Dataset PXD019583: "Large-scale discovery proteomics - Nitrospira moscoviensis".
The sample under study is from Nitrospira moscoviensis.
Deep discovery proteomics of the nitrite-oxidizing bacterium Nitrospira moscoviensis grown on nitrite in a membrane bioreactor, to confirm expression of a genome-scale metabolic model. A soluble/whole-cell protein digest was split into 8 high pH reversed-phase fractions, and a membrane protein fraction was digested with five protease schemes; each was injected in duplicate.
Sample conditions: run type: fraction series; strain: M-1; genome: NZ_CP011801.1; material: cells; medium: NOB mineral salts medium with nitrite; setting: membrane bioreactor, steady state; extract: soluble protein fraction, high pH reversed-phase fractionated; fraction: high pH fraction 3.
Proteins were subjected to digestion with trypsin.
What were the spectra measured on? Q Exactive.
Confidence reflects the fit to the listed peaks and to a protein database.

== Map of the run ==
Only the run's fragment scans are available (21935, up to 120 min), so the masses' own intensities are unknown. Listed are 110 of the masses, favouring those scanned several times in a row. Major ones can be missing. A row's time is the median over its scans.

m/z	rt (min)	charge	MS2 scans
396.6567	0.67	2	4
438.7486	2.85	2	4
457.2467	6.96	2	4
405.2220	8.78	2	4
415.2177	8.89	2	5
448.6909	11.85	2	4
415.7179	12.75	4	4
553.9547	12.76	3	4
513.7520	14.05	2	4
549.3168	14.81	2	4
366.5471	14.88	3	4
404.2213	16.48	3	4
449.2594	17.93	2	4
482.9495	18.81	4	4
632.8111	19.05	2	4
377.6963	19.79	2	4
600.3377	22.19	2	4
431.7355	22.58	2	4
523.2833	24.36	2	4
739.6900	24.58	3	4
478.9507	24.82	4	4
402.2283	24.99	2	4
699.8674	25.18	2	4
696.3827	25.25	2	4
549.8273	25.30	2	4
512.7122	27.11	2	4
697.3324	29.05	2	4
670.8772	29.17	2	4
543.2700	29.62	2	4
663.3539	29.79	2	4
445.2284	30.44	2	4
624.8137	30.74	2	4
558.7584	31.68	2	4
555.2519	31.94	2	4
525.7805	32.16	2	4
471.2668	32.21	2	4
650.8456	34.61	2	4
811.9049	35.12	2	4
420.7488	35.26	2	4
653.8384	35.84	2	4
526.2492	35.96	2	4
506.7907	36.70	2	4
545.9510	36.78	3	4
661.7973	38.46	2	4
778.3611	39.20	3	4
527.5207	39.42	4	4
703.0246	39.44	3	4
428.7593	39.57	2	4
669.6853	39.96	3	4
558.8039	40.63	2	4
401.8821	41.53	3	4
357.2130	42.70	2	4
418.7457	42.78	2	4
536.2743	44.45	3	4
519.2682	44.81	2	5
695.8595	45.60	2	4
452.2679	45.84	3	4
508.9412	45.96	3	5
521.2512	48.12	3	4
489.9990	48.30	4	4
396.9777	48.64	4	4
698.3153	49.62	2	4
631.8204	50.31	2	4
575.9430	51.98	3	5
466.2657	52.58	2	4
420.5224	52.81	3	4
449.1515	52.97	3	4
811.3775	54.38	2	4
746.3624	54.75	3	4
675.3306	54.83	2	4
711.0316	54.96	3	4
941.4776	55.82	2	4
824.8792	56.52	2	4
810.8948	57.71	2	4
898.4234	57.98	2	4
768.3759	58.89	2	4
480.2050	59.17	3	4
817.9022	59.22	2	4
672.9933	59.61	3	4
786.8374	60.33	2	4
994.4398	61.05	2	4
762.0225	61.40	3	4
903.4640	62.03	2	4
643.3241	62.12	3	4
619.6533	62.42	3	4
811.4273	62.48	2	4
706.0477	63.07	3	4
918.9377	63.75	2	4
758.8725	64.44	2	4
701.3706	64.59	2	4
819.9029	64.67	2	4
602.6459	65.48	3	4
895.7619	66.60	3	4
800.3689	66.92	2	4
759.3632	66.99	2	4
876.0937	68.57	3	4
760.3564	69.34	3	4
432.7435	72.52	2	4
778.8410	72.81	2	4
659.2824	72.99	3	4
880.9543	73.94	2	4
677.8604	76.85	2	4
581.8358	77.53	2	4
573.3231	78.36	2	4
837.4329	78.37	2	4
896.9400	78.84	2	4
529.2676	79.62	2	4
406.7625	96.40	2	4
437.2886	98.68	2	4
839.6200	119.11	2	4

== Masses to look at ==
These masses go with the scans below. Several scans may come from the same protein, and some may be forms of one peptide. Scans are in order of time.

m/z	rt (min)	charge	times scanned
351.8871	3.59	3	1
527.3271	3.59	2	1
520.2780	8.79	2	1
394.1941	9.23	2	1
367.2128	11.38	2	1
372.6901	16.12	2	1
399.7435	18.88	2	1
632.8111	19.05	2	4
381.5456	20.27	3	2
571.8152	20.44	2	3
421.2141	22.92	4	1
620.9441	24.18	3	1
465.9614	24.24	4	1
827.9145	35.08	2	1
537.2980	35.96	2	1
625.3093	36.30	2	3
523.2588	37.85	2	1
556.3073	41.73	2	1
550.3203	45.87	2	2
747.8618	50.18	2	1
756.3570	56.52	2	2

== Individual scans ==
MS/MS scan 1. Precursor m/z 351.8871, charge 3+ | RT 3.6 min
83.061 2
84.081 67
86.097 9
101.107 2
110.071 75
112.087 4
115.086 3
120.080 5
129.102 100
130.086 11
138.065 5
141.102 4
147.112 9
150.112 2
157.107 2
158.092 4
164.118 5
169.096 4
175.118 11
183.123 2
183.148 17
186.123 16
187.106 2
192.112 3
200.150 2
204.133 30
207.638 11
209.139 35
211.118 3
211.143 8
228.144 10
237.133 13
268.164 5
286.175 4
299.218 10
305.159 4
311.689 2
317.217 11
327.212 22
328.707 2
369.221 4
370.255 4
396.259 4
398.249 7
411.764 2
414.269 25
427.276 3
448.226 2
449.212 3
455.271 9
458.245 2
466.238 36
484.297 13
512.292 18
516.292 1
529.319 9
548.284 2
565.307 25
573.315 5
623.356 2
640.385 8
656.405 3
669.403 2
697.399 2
Fragment annotation: y1 +K 147.11, y2 +G 204.13, y3 +L 317.22, y4 +P 414.27, y4++ 207.64, y7 +GGK 656.41, y7++ 328.71, b2 +RA 228.14, b3 +V 327.21, b4 +A 398.25, b5 +G 455.27, b6 +G 512.29, b7 +K 640.39, b8++ +P 369.22, y1-H2O 129.10, y1-NH3 130.09, y2-H2O 186.12, y2-NH3 187.11, y4-H2O 396.26, b2-NH3 211.12, b7-NH3 623.36, b7-H2O++ 311.69, a2 200.15, a3 299.22, a4 370.26, a5 427.28, a6 484.30, int PLG 268.16, imm K-NH3 84.08, imm L/I 86.10, imm K 101.11, imm R-NH3 112.09
Plausible peptides:
* RAVAGGKPLGK, secure

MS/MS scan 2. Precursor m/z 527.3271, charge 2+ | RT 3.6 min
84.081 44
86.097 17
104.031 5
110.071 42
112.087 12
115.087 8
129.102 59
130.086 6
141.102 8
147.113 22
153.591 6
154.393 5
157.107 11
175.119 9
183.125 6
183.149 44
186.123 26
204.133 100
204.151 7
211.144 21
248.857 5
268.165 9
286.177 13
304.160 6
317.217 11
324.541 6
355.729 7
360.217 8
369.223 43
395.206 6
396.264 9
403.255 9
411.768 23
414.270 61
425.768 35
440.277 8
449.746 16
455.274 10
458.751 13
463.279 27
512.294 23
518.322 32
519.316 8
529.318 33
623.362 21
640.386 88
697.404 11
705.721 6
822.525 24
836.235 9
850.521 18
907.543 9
The same neutral mass as scan 1, in a different charge state and at about the same time. Recurring here: scan 1's b5, b6, b7, b8++, y1, y2, y3 and y4.
Fragment annotation: y1 +K 147.11, y2 +G 204.13, y3 +L 317.22, y4 +P 414.27, b5 455.27, b6 +G 512.29, b7 +K 640.39, b8++ +P 369.22, b9 +L 850.52, b9++ 425.77, b10 +G 907.54, y1-H2O 129.10, y1-NH3 130.09, y2-H2O 186.12, b7-NH3 623.36, b8-H2O++ 360.22, a9 822.53, prec-H2O++ 518.32, int PL-CO 183.15, int PL 211.14, int PLG 268.17, imm K-NH3 84.08, imm L/I 86.10, imm R-NH3 112.09
Plausible peptides:
* RAVAGGKPLGK, secure

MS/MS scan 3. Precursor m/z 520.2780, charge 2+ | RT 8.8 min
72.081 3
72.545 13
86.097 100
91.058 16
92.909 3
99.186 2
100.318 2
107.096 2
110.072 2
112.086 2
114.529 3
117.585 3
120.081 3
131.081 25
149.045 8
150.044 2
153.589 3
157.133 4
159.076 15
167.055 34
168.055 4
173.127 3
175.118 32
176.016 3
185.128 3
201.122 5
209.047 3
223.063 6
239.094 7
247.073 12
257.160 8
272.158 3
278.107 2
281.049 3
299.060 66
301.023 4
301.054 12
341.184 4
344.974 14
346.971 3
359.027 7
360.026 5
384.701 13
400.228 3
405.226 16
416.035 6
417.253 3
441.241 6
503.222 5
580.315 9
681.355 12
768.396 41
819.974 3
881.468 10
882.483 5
Fragment annotation: y1 +R 175.12, y3 +NK 417.25, y4 +Y 580.32, y5 +T 681.36, y5++ 341.18, y6 +S 768.40, y6++ 384.70, y7 +I 881.47, y7++ 441.24, b2 +SA 159.08, b3 +I 272.16, y3-NH3 400.23, a2 131.08, int AI-CO 157.13, int IS-CO 173.13, int AI 185.13, int IS 201.12, imm L/I 86.10, imm R-NH3 112.09
Plausible peptides:
* SAISTYNKR, secure

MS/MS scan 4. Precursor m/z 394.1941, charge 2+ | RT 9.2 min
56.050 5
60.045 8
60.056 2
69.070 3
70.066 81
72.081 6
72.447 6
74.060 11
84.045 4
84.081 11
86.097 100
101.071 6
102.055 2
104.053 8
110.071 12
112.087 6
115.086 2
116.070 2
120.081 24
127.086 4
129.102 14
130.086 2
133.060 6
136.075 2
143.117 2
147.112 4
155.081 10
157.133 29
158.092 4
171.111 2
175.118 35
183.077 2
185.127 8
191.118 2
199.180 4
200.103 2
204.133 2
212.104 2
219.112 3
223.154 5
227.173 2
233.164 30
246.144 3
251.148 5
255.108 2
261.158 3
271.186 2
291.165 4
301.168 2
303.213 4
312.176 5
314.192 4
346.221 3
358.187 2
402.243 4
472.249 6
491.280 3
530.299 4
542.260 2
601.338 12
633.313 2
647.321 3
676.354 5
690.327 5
Fragment annotation: none
Plausible peptides: not identified

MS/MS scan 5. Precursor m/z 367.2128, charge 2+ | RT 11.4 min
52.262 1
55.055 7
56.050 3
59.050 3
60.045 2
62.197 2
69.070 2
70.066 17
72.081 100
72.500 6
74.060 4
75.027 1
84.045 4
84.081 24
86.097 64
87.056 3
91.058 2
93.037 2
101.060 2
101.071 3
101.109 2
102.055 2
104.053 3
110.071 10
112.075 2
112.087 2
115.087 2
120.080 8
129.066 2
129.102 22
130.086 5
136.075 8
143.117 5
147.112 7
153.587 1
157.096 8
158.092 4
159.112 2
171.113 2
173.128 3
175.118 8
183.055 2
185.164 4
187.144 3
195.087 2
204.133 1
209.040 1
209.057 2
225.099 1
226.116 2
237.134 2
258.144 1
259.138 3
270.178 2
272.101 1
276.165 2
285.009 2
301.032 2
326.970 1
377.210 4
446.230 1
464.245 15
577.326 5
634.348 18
Fragment annotation: y1 +R 175.12, y2 +T 276.17, y3 +T 377.21, y4 +S 464.25, y5 +L 577.33, y6 +G 634.35, b2 +VG 157.10, b3 +L 270.18, y1-NH3 158.09, y2-NH3 259.14, y4-H2O 446.23, a2 129.10, int GL-CO 143.12, int GL 171.11, int GLS 258.14, imm S 60.05, imm V 72.08, imm T 74.06, imm L/I 86.10, imm R-NH3 112.09
Plausible peptides:
* VGLSTTR, secure

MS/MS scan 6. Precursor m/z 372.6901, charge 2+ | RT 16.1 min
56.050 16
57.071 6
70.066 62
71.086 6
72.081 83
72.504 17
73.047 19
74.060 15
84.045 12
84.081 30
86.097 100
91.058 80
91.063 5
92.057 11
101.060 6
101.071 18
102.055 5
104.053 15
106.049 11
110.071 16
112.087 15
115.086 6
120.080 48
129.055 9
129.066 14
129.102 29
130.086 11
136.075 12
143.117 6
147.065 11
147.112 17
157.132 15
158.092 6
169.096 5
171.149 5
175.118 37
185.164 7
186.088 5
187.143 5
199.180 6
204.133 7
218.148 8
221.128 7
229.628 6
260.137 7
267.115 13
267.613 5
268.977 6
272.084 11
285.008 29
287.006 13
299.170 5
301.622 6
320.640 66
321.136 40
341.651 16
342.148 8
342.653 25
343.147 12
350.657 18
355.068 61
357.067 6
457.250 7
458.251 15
Fragment annotation: y1 +R 175.12, y3 +PW 458.25, b2 +AG 129.07, b3 +G 186.09, a2 101.07, a3 158.09, imm P 70.07, imm T 74.06, imm R-NH3 112.09
Plausible peptides:
* AGGTPWR, outside chance

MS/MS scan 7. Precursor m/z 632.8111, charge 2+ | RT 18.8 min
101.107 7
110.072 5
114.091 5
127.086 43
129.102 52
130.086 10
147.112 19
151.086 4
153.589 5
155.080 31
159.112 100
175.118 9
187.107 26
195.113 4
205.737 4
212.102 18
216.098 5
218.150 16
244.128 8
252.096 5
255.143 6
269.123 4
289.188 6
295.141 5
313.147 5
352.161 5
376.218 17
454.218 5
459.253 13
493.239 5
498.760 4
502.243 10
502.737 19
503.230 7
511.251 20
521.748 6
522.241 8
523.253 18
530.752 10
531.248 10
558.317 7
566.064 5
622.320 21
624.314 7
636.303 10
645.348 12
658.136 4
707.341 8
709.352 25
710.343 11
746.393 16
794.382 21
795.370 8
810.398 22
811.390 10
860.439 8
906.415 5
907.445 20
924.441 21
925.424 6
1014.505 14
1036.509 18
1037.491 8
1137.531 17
Fragment annotation: y1 +K 147.11, y2 +A 218.15, y3 +A 289.19, y4 +S 376.22, y5 +M[Oxidation] 523.25, y6 +V 622.32, y7 +S 709.35, y8 +T 810.40, y9 +N 924.44, y10++ +P 511.25, b2 +SV 187.11, b3 +G 244.13, y1-H2O 129.10, y1-NH3 130.09, y5-CH4SO 459.25, y9-CH4SO 860.44, y10-H2O++ 502.24, y10-NH3++ 502.74, y11-H2O++ 530.75, y11-NH3++ 531.25, a2 159.11, int GP-CO 127.09, int GP 155.08, int PN 212.10, int NT 216.10, int GPN 269.12, int PNT-H2O 295.14, int PNT 313.15, imm K 101.11
Plausible peptides:
* SVGPNTSVM[Oxidation]SAAK, secure

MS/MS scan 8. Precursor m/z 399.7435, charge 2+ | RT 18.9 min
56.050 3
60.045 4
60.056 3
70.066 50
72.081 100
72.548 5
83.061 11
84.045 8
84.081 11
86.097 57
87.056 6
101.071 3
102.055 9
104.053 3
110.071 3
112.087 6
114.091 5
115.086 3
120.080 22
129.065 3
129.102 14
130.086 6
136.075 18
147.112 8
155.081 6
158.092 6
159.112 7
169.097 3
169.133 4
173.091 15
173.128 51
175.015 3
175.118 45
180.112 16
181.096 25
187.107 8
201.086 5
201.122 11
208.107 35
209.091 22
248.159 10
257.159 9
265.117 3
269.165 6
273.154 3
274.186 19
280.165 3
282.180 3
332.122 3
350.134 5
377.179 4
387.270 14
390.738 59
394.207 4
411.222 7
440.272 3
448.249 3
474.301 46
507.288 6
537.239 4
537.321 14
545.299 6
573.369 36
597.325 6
Fragment annotation: y1 +R 175.12, y2 +V 274.19, y3 +I 387.27, y4 +S 474.30, y5 +V 573.37, y1-NH3 158.09, y2-NH3 257.16, b2-H2O 208.11, b2-NH3 209.09, b4-H2O 394.21, b5-H2O 507.29, a1 101.07, prec-H2O++ 390.74, int VS-CO 159.11, int VS-H2O 169.10, int SI-CO 173.13, int VS 187.11, int SI 201.12, imm S 60.05, imm P 70.07, imm V 72.08, imm Q-NH3 84.05, imm L/I 86.10, imm R-NH3 112.09
Plausible peptides:
* QPVSIVR, secure

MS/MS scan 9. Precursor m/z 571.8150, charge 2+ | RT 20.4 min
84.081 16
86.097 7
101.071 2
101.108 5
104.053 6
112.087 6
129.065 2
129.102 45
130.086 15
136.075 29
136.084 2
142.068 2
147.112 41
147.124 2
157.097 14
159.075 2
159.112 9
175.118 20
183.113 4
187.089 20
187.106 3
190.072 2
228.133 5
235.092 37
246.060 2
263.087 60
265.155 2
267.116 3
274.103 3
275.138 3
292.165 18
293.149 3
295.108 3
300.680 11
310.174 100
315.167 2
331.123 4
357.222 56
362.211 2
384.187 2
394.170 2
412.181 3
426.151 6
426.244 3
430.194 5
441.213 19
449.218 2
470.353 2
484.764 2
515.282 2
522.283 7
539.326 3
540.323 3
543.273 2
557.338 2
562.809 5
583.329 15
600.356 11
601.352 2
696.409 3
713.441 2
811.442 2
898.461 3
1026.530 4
Fragment annotation: y1 +R 175.12, y5 600.36, y5++ 300.68, y6 +L 713.44, y6++ 357.22, y10++ 522.28, b2 +VG 157.10, b3 +A 228.13, b4 +S 315.17, b5 +D 430.19, b6 +L 543.27, b10++ 484.76, y5-NH3 583.33, y5-NH3++ 292.17, y6-NH3 696.41, y7-NH3 811.44, y8-NH3 898.46, y10-NH3 1026.53, b5-H2O 412.18, a2 129.10, a6 515.28, prec-H2O++ 562.81, int ASD 274.10, int GASD 331.12, int PATR 426.24, imm L/I 86.10, imm R-NH3 112.09
Plausible peptides:
* VGASDLPATRR, secure

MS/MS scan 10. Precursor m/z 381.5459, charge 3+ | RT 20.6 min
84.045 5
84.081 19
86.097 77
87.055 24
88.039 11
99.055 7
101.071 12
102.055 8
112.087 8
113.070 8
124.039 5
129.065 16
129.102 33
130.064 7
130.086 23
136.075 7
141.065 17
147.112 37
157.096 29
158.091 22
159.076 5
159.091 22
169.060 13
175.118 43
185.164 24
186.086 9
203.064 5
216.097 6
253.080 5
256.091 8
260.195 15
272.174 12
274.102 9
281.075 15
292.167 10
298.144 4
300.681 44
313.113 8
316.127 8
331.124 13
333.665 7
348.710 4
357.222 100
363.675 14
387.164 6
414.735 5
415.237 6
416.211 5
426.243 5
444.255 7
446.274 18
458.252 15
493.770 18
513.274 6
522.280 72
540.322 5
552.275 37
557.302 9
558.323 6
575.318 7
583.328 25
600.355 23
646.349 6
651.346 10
The same neutral mass as scan 9, at another charge and at about the same time. The peaks in common include that scan's b2, y1, y5, y5++, y6++ and y10++.
Fragment annotation: y1 +R 175.12, y5 600.36, y5++ 300.68, y6++ +L 357.22, y7++ +D 414.74, y8++ +S 458.25, y9++ +A 493.77, y10++ +G 522.28, b2 +VG 157.10, y1-NH3 158.09, y3-NH3 415.24, y5-NH3 583.33, y5-NH3++ 292.17, y6-NH3++ 348.71, y10-H2O++ 513.27, a2 129.10, int GA-CO 101.07, int GA 129.07, int AS-H2O 141.07, int AS 159.08, int SD 203.06, int GAS 216.10, int ASD-H2O 256.09, int ASD 274.10, int GASD 331.12, int PATR 426.24, imm L/I 86.10, imm D 88.04, imm R-NH3 112.09
Plausible peptides:
* VGASDLPATRR, secure

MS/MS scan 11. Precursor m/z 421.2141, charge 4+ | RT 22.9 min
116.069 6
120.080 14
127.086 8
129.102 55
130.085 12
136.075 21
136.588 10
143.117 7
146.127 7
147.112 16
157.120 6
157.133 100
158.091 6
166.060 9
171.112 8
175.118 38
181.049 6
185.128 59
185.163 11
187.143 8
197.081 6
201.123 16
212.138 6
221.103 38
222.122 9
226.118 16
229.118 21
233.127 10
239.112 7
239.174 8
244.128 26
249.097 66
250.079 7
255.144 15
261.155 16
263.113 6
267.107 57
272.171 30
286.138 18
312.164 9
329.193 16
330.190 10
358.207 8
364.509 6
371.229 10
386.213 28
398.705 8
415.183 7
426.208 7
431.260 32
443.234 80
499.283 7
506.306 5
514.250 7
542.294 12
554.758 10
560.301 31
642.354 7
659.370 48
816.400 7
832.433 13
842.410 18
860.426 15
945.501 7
Fragment annotation: y1 +R 175.12, y2 +P 272.17, y2++ 136.59, y3 +G 329.19, y4 +G 386.21, y5 +G 443.23, y5++ 222.12, y10++ 499.28, b2 +EH 267.11, y1-NH3 158.09, y2-NH3 255.14, y3-NH3 312.16, y5-NH3 426.21, b2-H2O 249.10, b10-H2O++ 554.76, a2 239.11, imm Y 136.08
Plausible peptides:
* EHPYGTSRPTIGGGPR, probable

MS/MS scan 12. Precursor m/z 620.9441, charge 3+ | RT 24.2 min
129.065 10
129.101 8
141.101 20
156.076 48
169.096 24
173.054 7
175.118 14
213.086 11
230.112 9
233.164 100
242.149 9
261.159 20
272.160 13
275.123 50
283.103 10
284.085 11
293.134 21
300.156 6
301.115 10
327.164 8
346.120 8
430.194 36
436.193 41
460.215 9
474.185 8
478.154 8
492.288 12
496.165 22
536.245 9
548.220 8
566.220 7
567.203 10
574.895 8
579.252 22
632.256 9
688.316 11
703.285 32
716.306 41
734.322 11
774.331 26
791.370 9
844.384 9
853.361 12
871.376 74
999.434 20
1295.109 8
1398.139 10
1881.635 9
Fragment annotation: y1 +H 156.08, y2 +H 293.13, y3 +H 430.19, y5 +SD 632.26, y6 +A 703.29, y7 +A 774.33, y8 +P 871.38, y8++ 436.19, y10 +GA 999.43, b2 +FL 261.16, y2-H2O 275.12, y8-H2O 853.36, b8-H2O 844.38, a2 233.16, int AG 129.07, int AP-CO 141.10, int AP 169.10, int GD 173.05, int TAG 230.11, int LQ 242.15, int QGD 301.12, int PAAS 327.16, int DET 346.12, int PAASDH 579.25
Plausible peptides:
* FLQGDETAGAPAASDHHH, secure

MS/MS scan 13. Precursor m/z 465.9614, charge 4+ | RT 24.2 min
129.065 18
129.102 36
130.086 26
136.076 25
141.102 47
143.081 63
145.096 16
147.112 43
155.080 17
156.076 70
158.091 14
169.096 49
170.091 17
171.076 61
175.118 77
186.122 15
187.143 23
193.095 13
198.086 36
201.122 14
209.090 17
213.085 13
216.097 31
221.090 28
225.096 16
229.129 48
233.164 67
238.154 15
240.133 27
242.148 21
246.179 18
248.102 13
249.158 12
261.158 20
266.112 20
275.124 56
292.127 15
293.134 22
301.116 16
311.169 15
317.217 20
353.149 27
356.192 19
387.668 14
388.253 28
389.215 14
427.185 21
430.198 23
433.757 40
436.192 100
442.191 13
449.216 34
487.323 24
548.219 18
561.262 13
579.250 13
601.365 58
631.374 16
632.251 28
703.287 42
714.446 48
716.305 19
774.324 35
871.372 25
The same neutral mass as scan 12, in a different charge state and at about the same time. Shared peaks include scan 12's y1, y2, y3, y5, y6, y7, y8 and y8++.
Fragment annotation: y1 +H 156.08, y2 +H 293.13, y3 +H 430.20, y5 +SD 632.25, y6 +A 703.29, y7 +A 774.32, y7++ 387.67, y8 +P 871.37, y8++ 436.19, b2 +FL 261.16, b3 +Q 389.22, b5 +GD 561.26, y2-H2O 275.12, y8-H2O++ 427.19, a2 233.16, int APA 240.13, int APAA 311.17, int PAASD 442.19, int PAASDH 579.25
Plausible peptides:
* FLQGDETAGAPAASDHHH, secure

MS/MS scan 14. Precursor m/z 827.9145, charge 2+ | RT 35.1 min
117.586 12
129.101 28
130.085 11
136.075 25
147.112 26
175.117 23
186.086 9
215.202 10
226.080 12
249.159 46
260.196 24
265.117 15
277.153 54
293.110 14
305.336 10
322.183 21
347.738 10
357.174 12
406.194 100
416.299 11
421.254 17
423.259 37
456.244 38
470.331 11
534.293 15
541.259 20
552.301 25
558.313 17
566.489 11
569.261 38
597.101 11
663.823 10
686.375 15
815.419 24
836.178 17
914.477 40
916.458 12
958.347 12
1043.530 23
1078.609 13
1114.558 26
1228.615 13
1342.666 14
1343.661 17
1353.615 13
Fragment annotation: y1 +R 175.12, y2 +F 322.18, y3 +V 421.25, y4 +H 558.31, y5 +Q 686.38, y6 +E 815.42, y7 +V 914.48, y8 +E 1043.53, y9 +A 1114.56, y10 +N 1228.62, y11 +N 1342.67, int VEQ 357.17, y11 isotope 1343.66
Plausible peptides:
* IAQNNAEVEQHVFR, secure

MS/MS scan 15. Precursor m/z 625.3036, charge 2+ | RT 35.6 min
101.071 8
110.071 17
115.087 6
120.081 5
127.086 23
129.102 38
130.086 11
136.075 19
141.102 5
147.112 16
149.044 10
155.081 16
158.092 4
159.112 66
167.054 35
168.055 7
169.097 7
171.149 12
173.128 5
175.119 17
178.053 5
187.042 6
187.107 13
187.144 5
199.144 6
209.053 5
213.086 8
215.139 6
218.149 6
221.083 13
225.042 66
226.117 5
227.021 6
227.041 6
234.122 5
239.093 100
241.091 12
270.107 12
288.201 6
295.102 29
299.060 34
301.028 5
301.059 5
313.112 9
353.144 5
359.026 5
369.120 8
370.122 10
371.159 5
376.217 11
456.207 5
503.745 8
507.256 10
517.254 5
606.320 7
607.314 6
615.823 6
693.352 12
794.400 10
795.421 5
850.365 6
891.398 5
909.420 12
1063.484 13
Relative to scan 7, this peptide measures about 15.02 Da lighter. The peaks in common include that scan's b2, y1, y2 and y4. Moved by the same mass, divided by the ion's charge: scan 7's y9 to 909.42, y10++ to 503.75.
Fragment annotation: y1 +K 147.11, y2 +A 218.15, y4 +SA 376.22, y5 +M 507.26, y6 +V 606.32, y7 +S 693.35, y8 +T 794.40, y9 +N[Deamidated] 909.42, y10++ +P 503.75, b2 +SV 187.11, b5 +GPN[Deamidated] 456.21, y1-H2O 129.10, y1-NH3 130.09, b2-H2O 169.10, b3-H2O 226.12, a2 159.11, int GPN[Deamidated] 270.11
Plausible peptides:
* SVGPN[Deamidated]TSVMSAAK, secure

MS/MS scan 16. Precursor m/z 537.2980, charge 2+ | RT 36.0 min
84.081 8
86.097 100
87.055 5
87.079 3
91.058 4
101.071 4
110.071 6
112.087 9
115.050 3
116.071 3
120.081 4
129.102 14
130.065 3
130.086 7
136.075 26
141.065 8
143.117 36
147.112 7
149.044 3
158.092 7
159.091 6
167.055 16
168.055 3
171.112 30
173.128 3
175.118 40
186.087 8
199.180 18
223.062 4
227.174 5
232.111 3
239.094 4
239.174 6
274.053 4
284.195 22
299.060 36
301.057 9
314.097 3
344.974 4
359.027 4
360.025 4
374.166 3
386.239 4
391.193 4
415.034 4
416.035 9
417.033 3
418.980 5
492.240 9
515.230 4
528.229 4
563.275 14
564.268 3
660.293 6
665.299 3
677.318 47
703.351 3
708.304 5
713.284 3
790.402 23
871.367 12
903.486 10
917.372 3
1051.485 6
Fragment annotation: y1 +R 175.12, y3 +SE 391.19, y4 +T 492.24, y5 +A 563.28, y6 +N 677.32, y7 +I 790.40, y8 +L 903.49, b2 +GI 171.11, b3 +L 284.20, y1-NH3 158.09, y3-NH3 374.17, y6-NH3 660.29, a2 143.12, int NA 186.09, int IL-CO 199.18, int IL 227.17, imm L/I 86.10, imm N 87.06, imm R-NH3 112.09
Plausible peptides:
* GILINATSER, secure

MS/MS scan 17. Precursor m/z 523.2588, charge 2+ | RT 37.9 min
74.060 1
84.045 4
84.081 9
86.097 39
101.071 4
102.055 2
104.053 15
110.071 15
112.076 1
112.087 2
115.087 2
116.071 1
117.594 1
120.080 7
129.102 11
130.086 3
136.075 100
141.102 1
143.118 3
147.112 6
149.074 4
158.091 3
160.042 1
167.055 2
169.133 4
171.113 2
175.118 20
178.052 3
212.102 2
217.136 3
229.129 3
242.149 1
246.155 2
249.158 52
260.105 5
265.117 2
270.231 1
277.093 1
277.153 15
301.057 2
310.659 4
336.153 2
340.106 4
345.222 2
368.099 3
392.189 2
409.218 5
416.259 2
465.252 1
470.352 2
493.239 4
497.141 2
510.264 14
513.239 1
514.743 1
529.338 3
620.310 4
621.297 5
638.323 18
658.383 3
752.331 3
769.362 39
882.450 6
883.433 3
Fragment annotation: y1 +R 175.12, y2 +A 246.16, y3 +Y 409.22, y4 +T 510.26, y5 +Q 638.32, y6 +M 769.36, y7 +L 882.45, b2 +YL 277.15, y1-NH3 158.09, y2-NH3 229.13, y3-NH3 392.19, y4-NH3 493.24, y5-H2O 620.31, y5-NH3 621.30, y5-H2O++ 310.66, y6-NH3 752.33, a2 249.16, prec-NH3++ 514.74, int MQ 260.11, int TY 265.12, int TYA 336.15, imm T 74.06, imm Q-NH3 84.05, imm L/I 86.10, imm Q 101.07, imm M 104.05, imm R-NH3 112.09, imm Y 136.08
Plausible peptides:
* YLMQTYAR, secure

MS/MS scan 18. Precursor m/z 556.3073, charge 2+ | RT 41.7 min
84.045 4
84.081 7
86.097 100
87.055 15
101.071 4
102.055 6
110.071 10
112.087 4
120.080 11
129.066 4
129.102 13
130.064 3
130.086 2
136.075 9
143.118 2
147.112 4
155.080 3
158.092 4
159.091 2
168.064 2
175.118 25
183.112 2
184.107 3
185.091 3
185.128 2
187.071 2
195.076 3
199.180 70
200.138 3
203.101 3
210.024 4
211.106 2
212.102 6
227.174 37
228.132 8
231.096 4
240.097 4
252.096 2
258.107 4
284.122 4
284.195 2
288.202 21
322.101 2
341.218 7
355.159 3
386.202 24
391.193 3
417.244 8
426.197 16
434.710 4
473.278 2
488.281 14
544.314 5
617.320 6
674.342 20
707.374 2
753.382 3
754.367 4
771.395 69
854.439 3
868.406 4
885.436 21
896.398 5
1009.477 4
Fragment annotation: y1 +R 175.12, y2 +L 288.20, y3 +E 417.24, y4 +A 488.28, y5 +E 617.32, y6 +G 674.34, y7 +P 771.40, y7++ 386.20, y8 +N 885.44, b2 +LL 227.17, b3 +N 341.22, y1-NH3 158.09, y7-H2O 753.38, y7-NH3 754.37, y8-NH3 868.41, y8-NH3++ 434.71, a2 199.18, int PG 155.08, int NP-CO 184.11, int GE 187.07, int LN-CO 200.14, int NP 212.10, int LN 228.13, int GEA-H2O 240.10, int GEA 258.11, int PGE 284.12, int PGEA 355.16, imm E-H2O 84.05, imm L/I 86.10, imm N 87.06, imm E 102.06, imm R-NH3 112.09
Plausible peptides:
* LLNPGEAELR, secure

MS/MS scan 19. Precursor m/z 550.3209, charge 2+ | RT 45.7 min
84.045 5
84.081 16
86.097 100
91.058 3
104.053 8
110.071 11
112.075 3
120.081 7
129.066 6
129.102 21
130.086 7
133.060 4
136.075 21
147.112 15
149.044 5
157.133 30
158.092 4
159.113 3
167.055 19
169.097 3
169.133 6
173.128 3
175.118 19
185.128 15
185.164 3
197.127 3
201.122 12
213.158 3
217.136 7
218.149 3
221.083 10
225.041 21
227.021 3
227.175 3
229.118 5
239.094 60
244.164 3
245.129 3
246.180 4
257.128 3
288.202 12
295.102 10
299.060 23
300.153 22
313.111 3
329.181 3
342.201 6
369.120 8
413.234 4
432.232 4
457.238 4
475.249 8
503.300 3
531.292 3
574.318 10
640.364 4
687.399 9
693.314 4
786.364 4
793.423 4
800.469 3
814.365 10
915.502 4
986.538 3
Fragment annotation: y1 +K 147.11, y2 +A 218.15, y4 +EQ 475.25, y5 +V 574.32, y6 +L 687.40, y8 +DI 915.50, y9 +A 986.54, b2 +LA 185.13, b3 +D 300.15, b4 +I 413.23, y1-H2O 129.10, y1-NH3 130.09, y2-NH3 201.12, y3-NH3 329.18, y4-H2O 457.24, a2 157.13, int DIL 342.20, imm E-H2O 84.05, imm K-NH3 84.08, imm L/I 86.10
Plausible peptides:
* LADILVEQAK, secure

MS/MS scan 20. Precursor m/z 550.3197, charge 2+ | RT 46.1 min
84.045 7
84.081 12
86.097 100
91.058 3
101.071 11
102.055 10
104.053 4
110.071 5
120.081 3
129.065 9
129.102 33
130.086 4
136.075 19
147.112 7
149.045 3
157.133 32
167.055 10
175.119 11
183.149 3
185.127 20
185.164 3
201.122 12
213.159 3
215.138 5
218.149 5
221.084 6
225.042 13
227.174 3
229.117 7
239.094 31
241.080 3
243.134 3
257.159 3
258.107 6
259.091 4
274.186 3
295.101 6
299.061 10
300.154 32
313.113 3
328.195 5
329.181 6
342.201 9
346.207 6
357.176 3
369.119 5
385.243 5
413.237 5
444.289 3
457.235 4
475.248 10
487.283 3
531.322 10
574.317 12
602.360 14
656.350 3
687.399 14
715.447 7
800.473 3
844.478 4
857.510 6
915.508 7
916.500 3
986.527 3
The same precursor as scan 19 and at about the same time. The peaks in common include that scan's b3, b4, y1, y2, y4, y5, y6 and y8.
Fragment annotation: y1 +K 147.11, y2 +A 218.15, y3 +Q 346.21, y4 +E 475.25, y5 +V 574.32, y6 +L 687.40, y8 +DI 915.51, b2 +LA 185.13, b3 +D 300.15, b4 +I 413.24, y1-H2O 129.10, y1-NH3 130.09, y2-NH3 201.12, y3-H2O 328.20, y3-NH3 329.18, y4-H2O 457.24, a2 157.13, a4 385.24, int LV-CO 185.16, int LV 213.16, int IL 227.17, int DI 229.12, int DIL 342.20, int VEQ 357.18, imm E-H2O 84.05, imm K-NH3 84.08, imm L/I 86.10, imm Q 101.07, imm E 102.06
Plausible peptides:
* LADILVEQAK, secure
Further peaks fit a co-eluting peptide: GAEELASAVVR (2+, m/z 551.30): b2 129.07, y1 175.12, b3 258.11, y2 274.19, y4 444.29, y5 531.32, y6 602.36, y7 715.45

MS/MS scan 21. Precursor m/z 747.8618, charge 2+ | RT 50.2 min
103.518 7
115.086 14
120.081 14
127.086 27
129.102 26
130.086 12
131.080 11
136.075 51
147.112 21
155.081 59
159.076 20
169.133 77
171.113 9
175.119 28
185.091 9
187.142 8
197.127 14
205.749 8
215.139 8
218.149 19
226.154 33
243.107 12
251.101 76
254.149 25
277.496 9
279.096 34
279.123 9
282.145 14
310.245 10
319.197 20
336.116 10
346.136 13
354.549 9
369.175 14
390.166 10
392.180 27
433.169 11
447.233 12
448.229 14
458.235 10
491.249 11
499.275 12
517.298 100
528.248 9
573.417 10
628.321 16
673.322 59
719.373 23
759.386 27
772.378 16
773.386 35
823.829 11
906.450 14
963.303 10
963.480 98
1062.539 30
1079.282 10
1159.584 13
Fragment annotation: y1 +K 147.11, y2 +A 218.15, y3 +T 319.20, y5 +PT 517.30, y7 +NQ 759.39, y8 +F 906.45, y9 +G 963.48, y10 +V 1062.54, y11 +P 1159.58, b2 +DY 279.10, b3 +G 336.12, b4 +P 433.17, y1-H2O 129.10, y1-NH3 130.09, y5-H2O 499.28, y6-NH3 628.32, a2 251.10, int GP-CO 127.09, int GP 155.08, int PV-CO 169.13, int PV 197.13, int NQ 243.11, int GPV 254.15, imm F 120.08, imm Y 136.08
Plausible peptides:
* DYGPVGFNQPTTAK, secure

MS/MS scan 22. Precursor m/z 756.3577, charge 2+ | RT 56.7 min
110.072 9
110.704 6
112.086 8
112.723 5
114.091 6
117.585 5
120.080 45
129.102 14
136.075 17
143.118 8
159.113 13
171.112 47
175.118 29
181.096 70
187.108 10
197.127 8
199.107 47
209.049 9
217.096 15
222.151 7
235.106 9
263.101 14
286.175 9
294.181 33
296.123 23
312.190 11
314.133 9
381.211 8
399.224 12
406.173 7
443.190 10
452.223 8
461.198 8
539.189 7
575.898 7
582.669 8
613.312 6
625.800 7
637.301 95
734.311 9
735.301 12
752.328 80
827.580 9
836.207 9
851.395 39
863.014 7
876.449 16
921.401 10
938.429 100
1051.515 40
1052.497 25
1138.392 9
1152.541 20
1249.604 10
Fragment annotation: y1 +R 175.12, y3 +YN 452.22, y5 +GQ 637.30, y6 +N[Deamidated] 752.33, y7 +V 851.40, y8 +S 938.43, y9 +L 1051.52, y11 +PT 1249.60, b2 +FD 263.10, b4 +PT 461.20, y6-NH3 735.30, y8-NH3 921.40, b4-H2O 443.19, a2 235.11, int SV-CO 159.11, int PT-CO 171.11, int PT-H2O 181.10, int SV 187.11, int PT 199.11, int PTL-H2O 294.18, int DPT-H2O 296.12, int PTL 312.19, int DPT 314.13, int PTLS 399.22, int PTLSVN[Deamidated] 613.31, imm R-NH3 112.09, imm F 120.08, imm Y 136.08
Plausible peptides:
* FDPTLSVN[Deamidated]GQYNR, secure

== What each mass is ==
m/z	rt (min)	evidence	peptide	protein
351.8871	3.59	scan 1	RAVAGGKPLGK	CBS domain-containing protein (A0A0K2GB32)
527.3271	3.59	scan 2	RAVAGGKPLGK	CBS domain-containing protein (A0A0K2GB32)
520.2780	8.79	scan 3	SAISTYNKR	Putative Outer membrane efflux protein (A0A0K2GGL0)
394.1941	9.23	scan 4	unknown	-
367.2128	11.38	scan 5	VGLSTTR	Putative Outer membrane efflux protein (A0A0K2GGL0)
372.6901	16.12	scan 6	AGGTPWR (only a guess)	Protein argonaute (A0A0K2GGQ5), if the peptide is right
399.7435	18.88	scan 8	QPVSIVR	argD
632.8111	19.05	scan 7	SVGPNTSVM[Oxidation]SAAK	CBS domain-containing protein (A0A0K2GB32)
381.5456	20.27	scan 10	VGASDLPATRR	DUF3386 family protein (A0A0K2GCX5)
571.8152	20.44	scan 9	VGASDLPATRR	DUF3386 family protein (A0A0K2GCX5)
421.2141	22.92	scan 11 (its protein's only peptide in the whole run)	EHPYGTSRPTIGGGPR	Uncharacterized protein (A0A0K2GAA6) (rests on one peptide)
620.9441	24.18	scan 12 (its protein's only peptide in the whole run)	FLQGDETAGAPAASDHHH	Putative Cytochrome c (A0A0K2G829) (rests on one peptide)
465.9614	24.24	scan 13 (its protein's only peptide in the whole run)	FLQGDETAGAPAASDHHH	Putative Cytochrome c (A0A0K2G829) (rests on one peptide)
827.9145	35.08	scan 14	IAQNNAEVEQHVFR	Putative Outer membrane efflux protein (A0A0K2GGL0)
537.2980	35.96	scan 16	GILINATSER	argD
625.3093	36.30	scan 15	SVGPN[Deamidated]TSVMSAAK	CBS domain-containing protein (A0A0K2GB32)
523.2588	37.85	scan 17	YLMQTYAR	argD
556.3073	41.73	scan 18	LLNPGEAELR	Putative Outer membrane efflux protein (A0A0K2GGL0)
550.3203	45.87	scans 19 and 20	LADILVEQAK	Putative Outer membrane efflux protein (A0A0K2GGL0)
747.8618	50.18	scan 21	DYGPVGFNQPTTAK	Protein argonaute (A0A0K2GGQ5)
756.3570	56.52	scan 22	FDPTLSVN[Deamidated]GQYNR	Putative Outer membrane efflux protein (A0A0K2GGL0)

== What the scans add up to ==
- Scans 1, 2, 7 and 15: 2 peptides of CBS domain-containing protein (NITMOv2_1735, A0A0K2GB32). These scans cover residues 15-27 and 57-67 of its 144 residues.
- Scans 3, 5, 14, 18, 19, 20 and 22: 6 peptides of Putative Outer membrane efflux protein (NITMOv2_3577, A0A0K2GGL0). These scans cover residues 72-94, 190-203, 289-298, 401-409 and 468-474 of its 520 residues.
- Scans 8, 16 and 17: 3 peptides of Acetylornithine aminotransferase (argD, A0A0K2G7C3). These scans cover residues 13-27 and 358-367 of its 405 residues.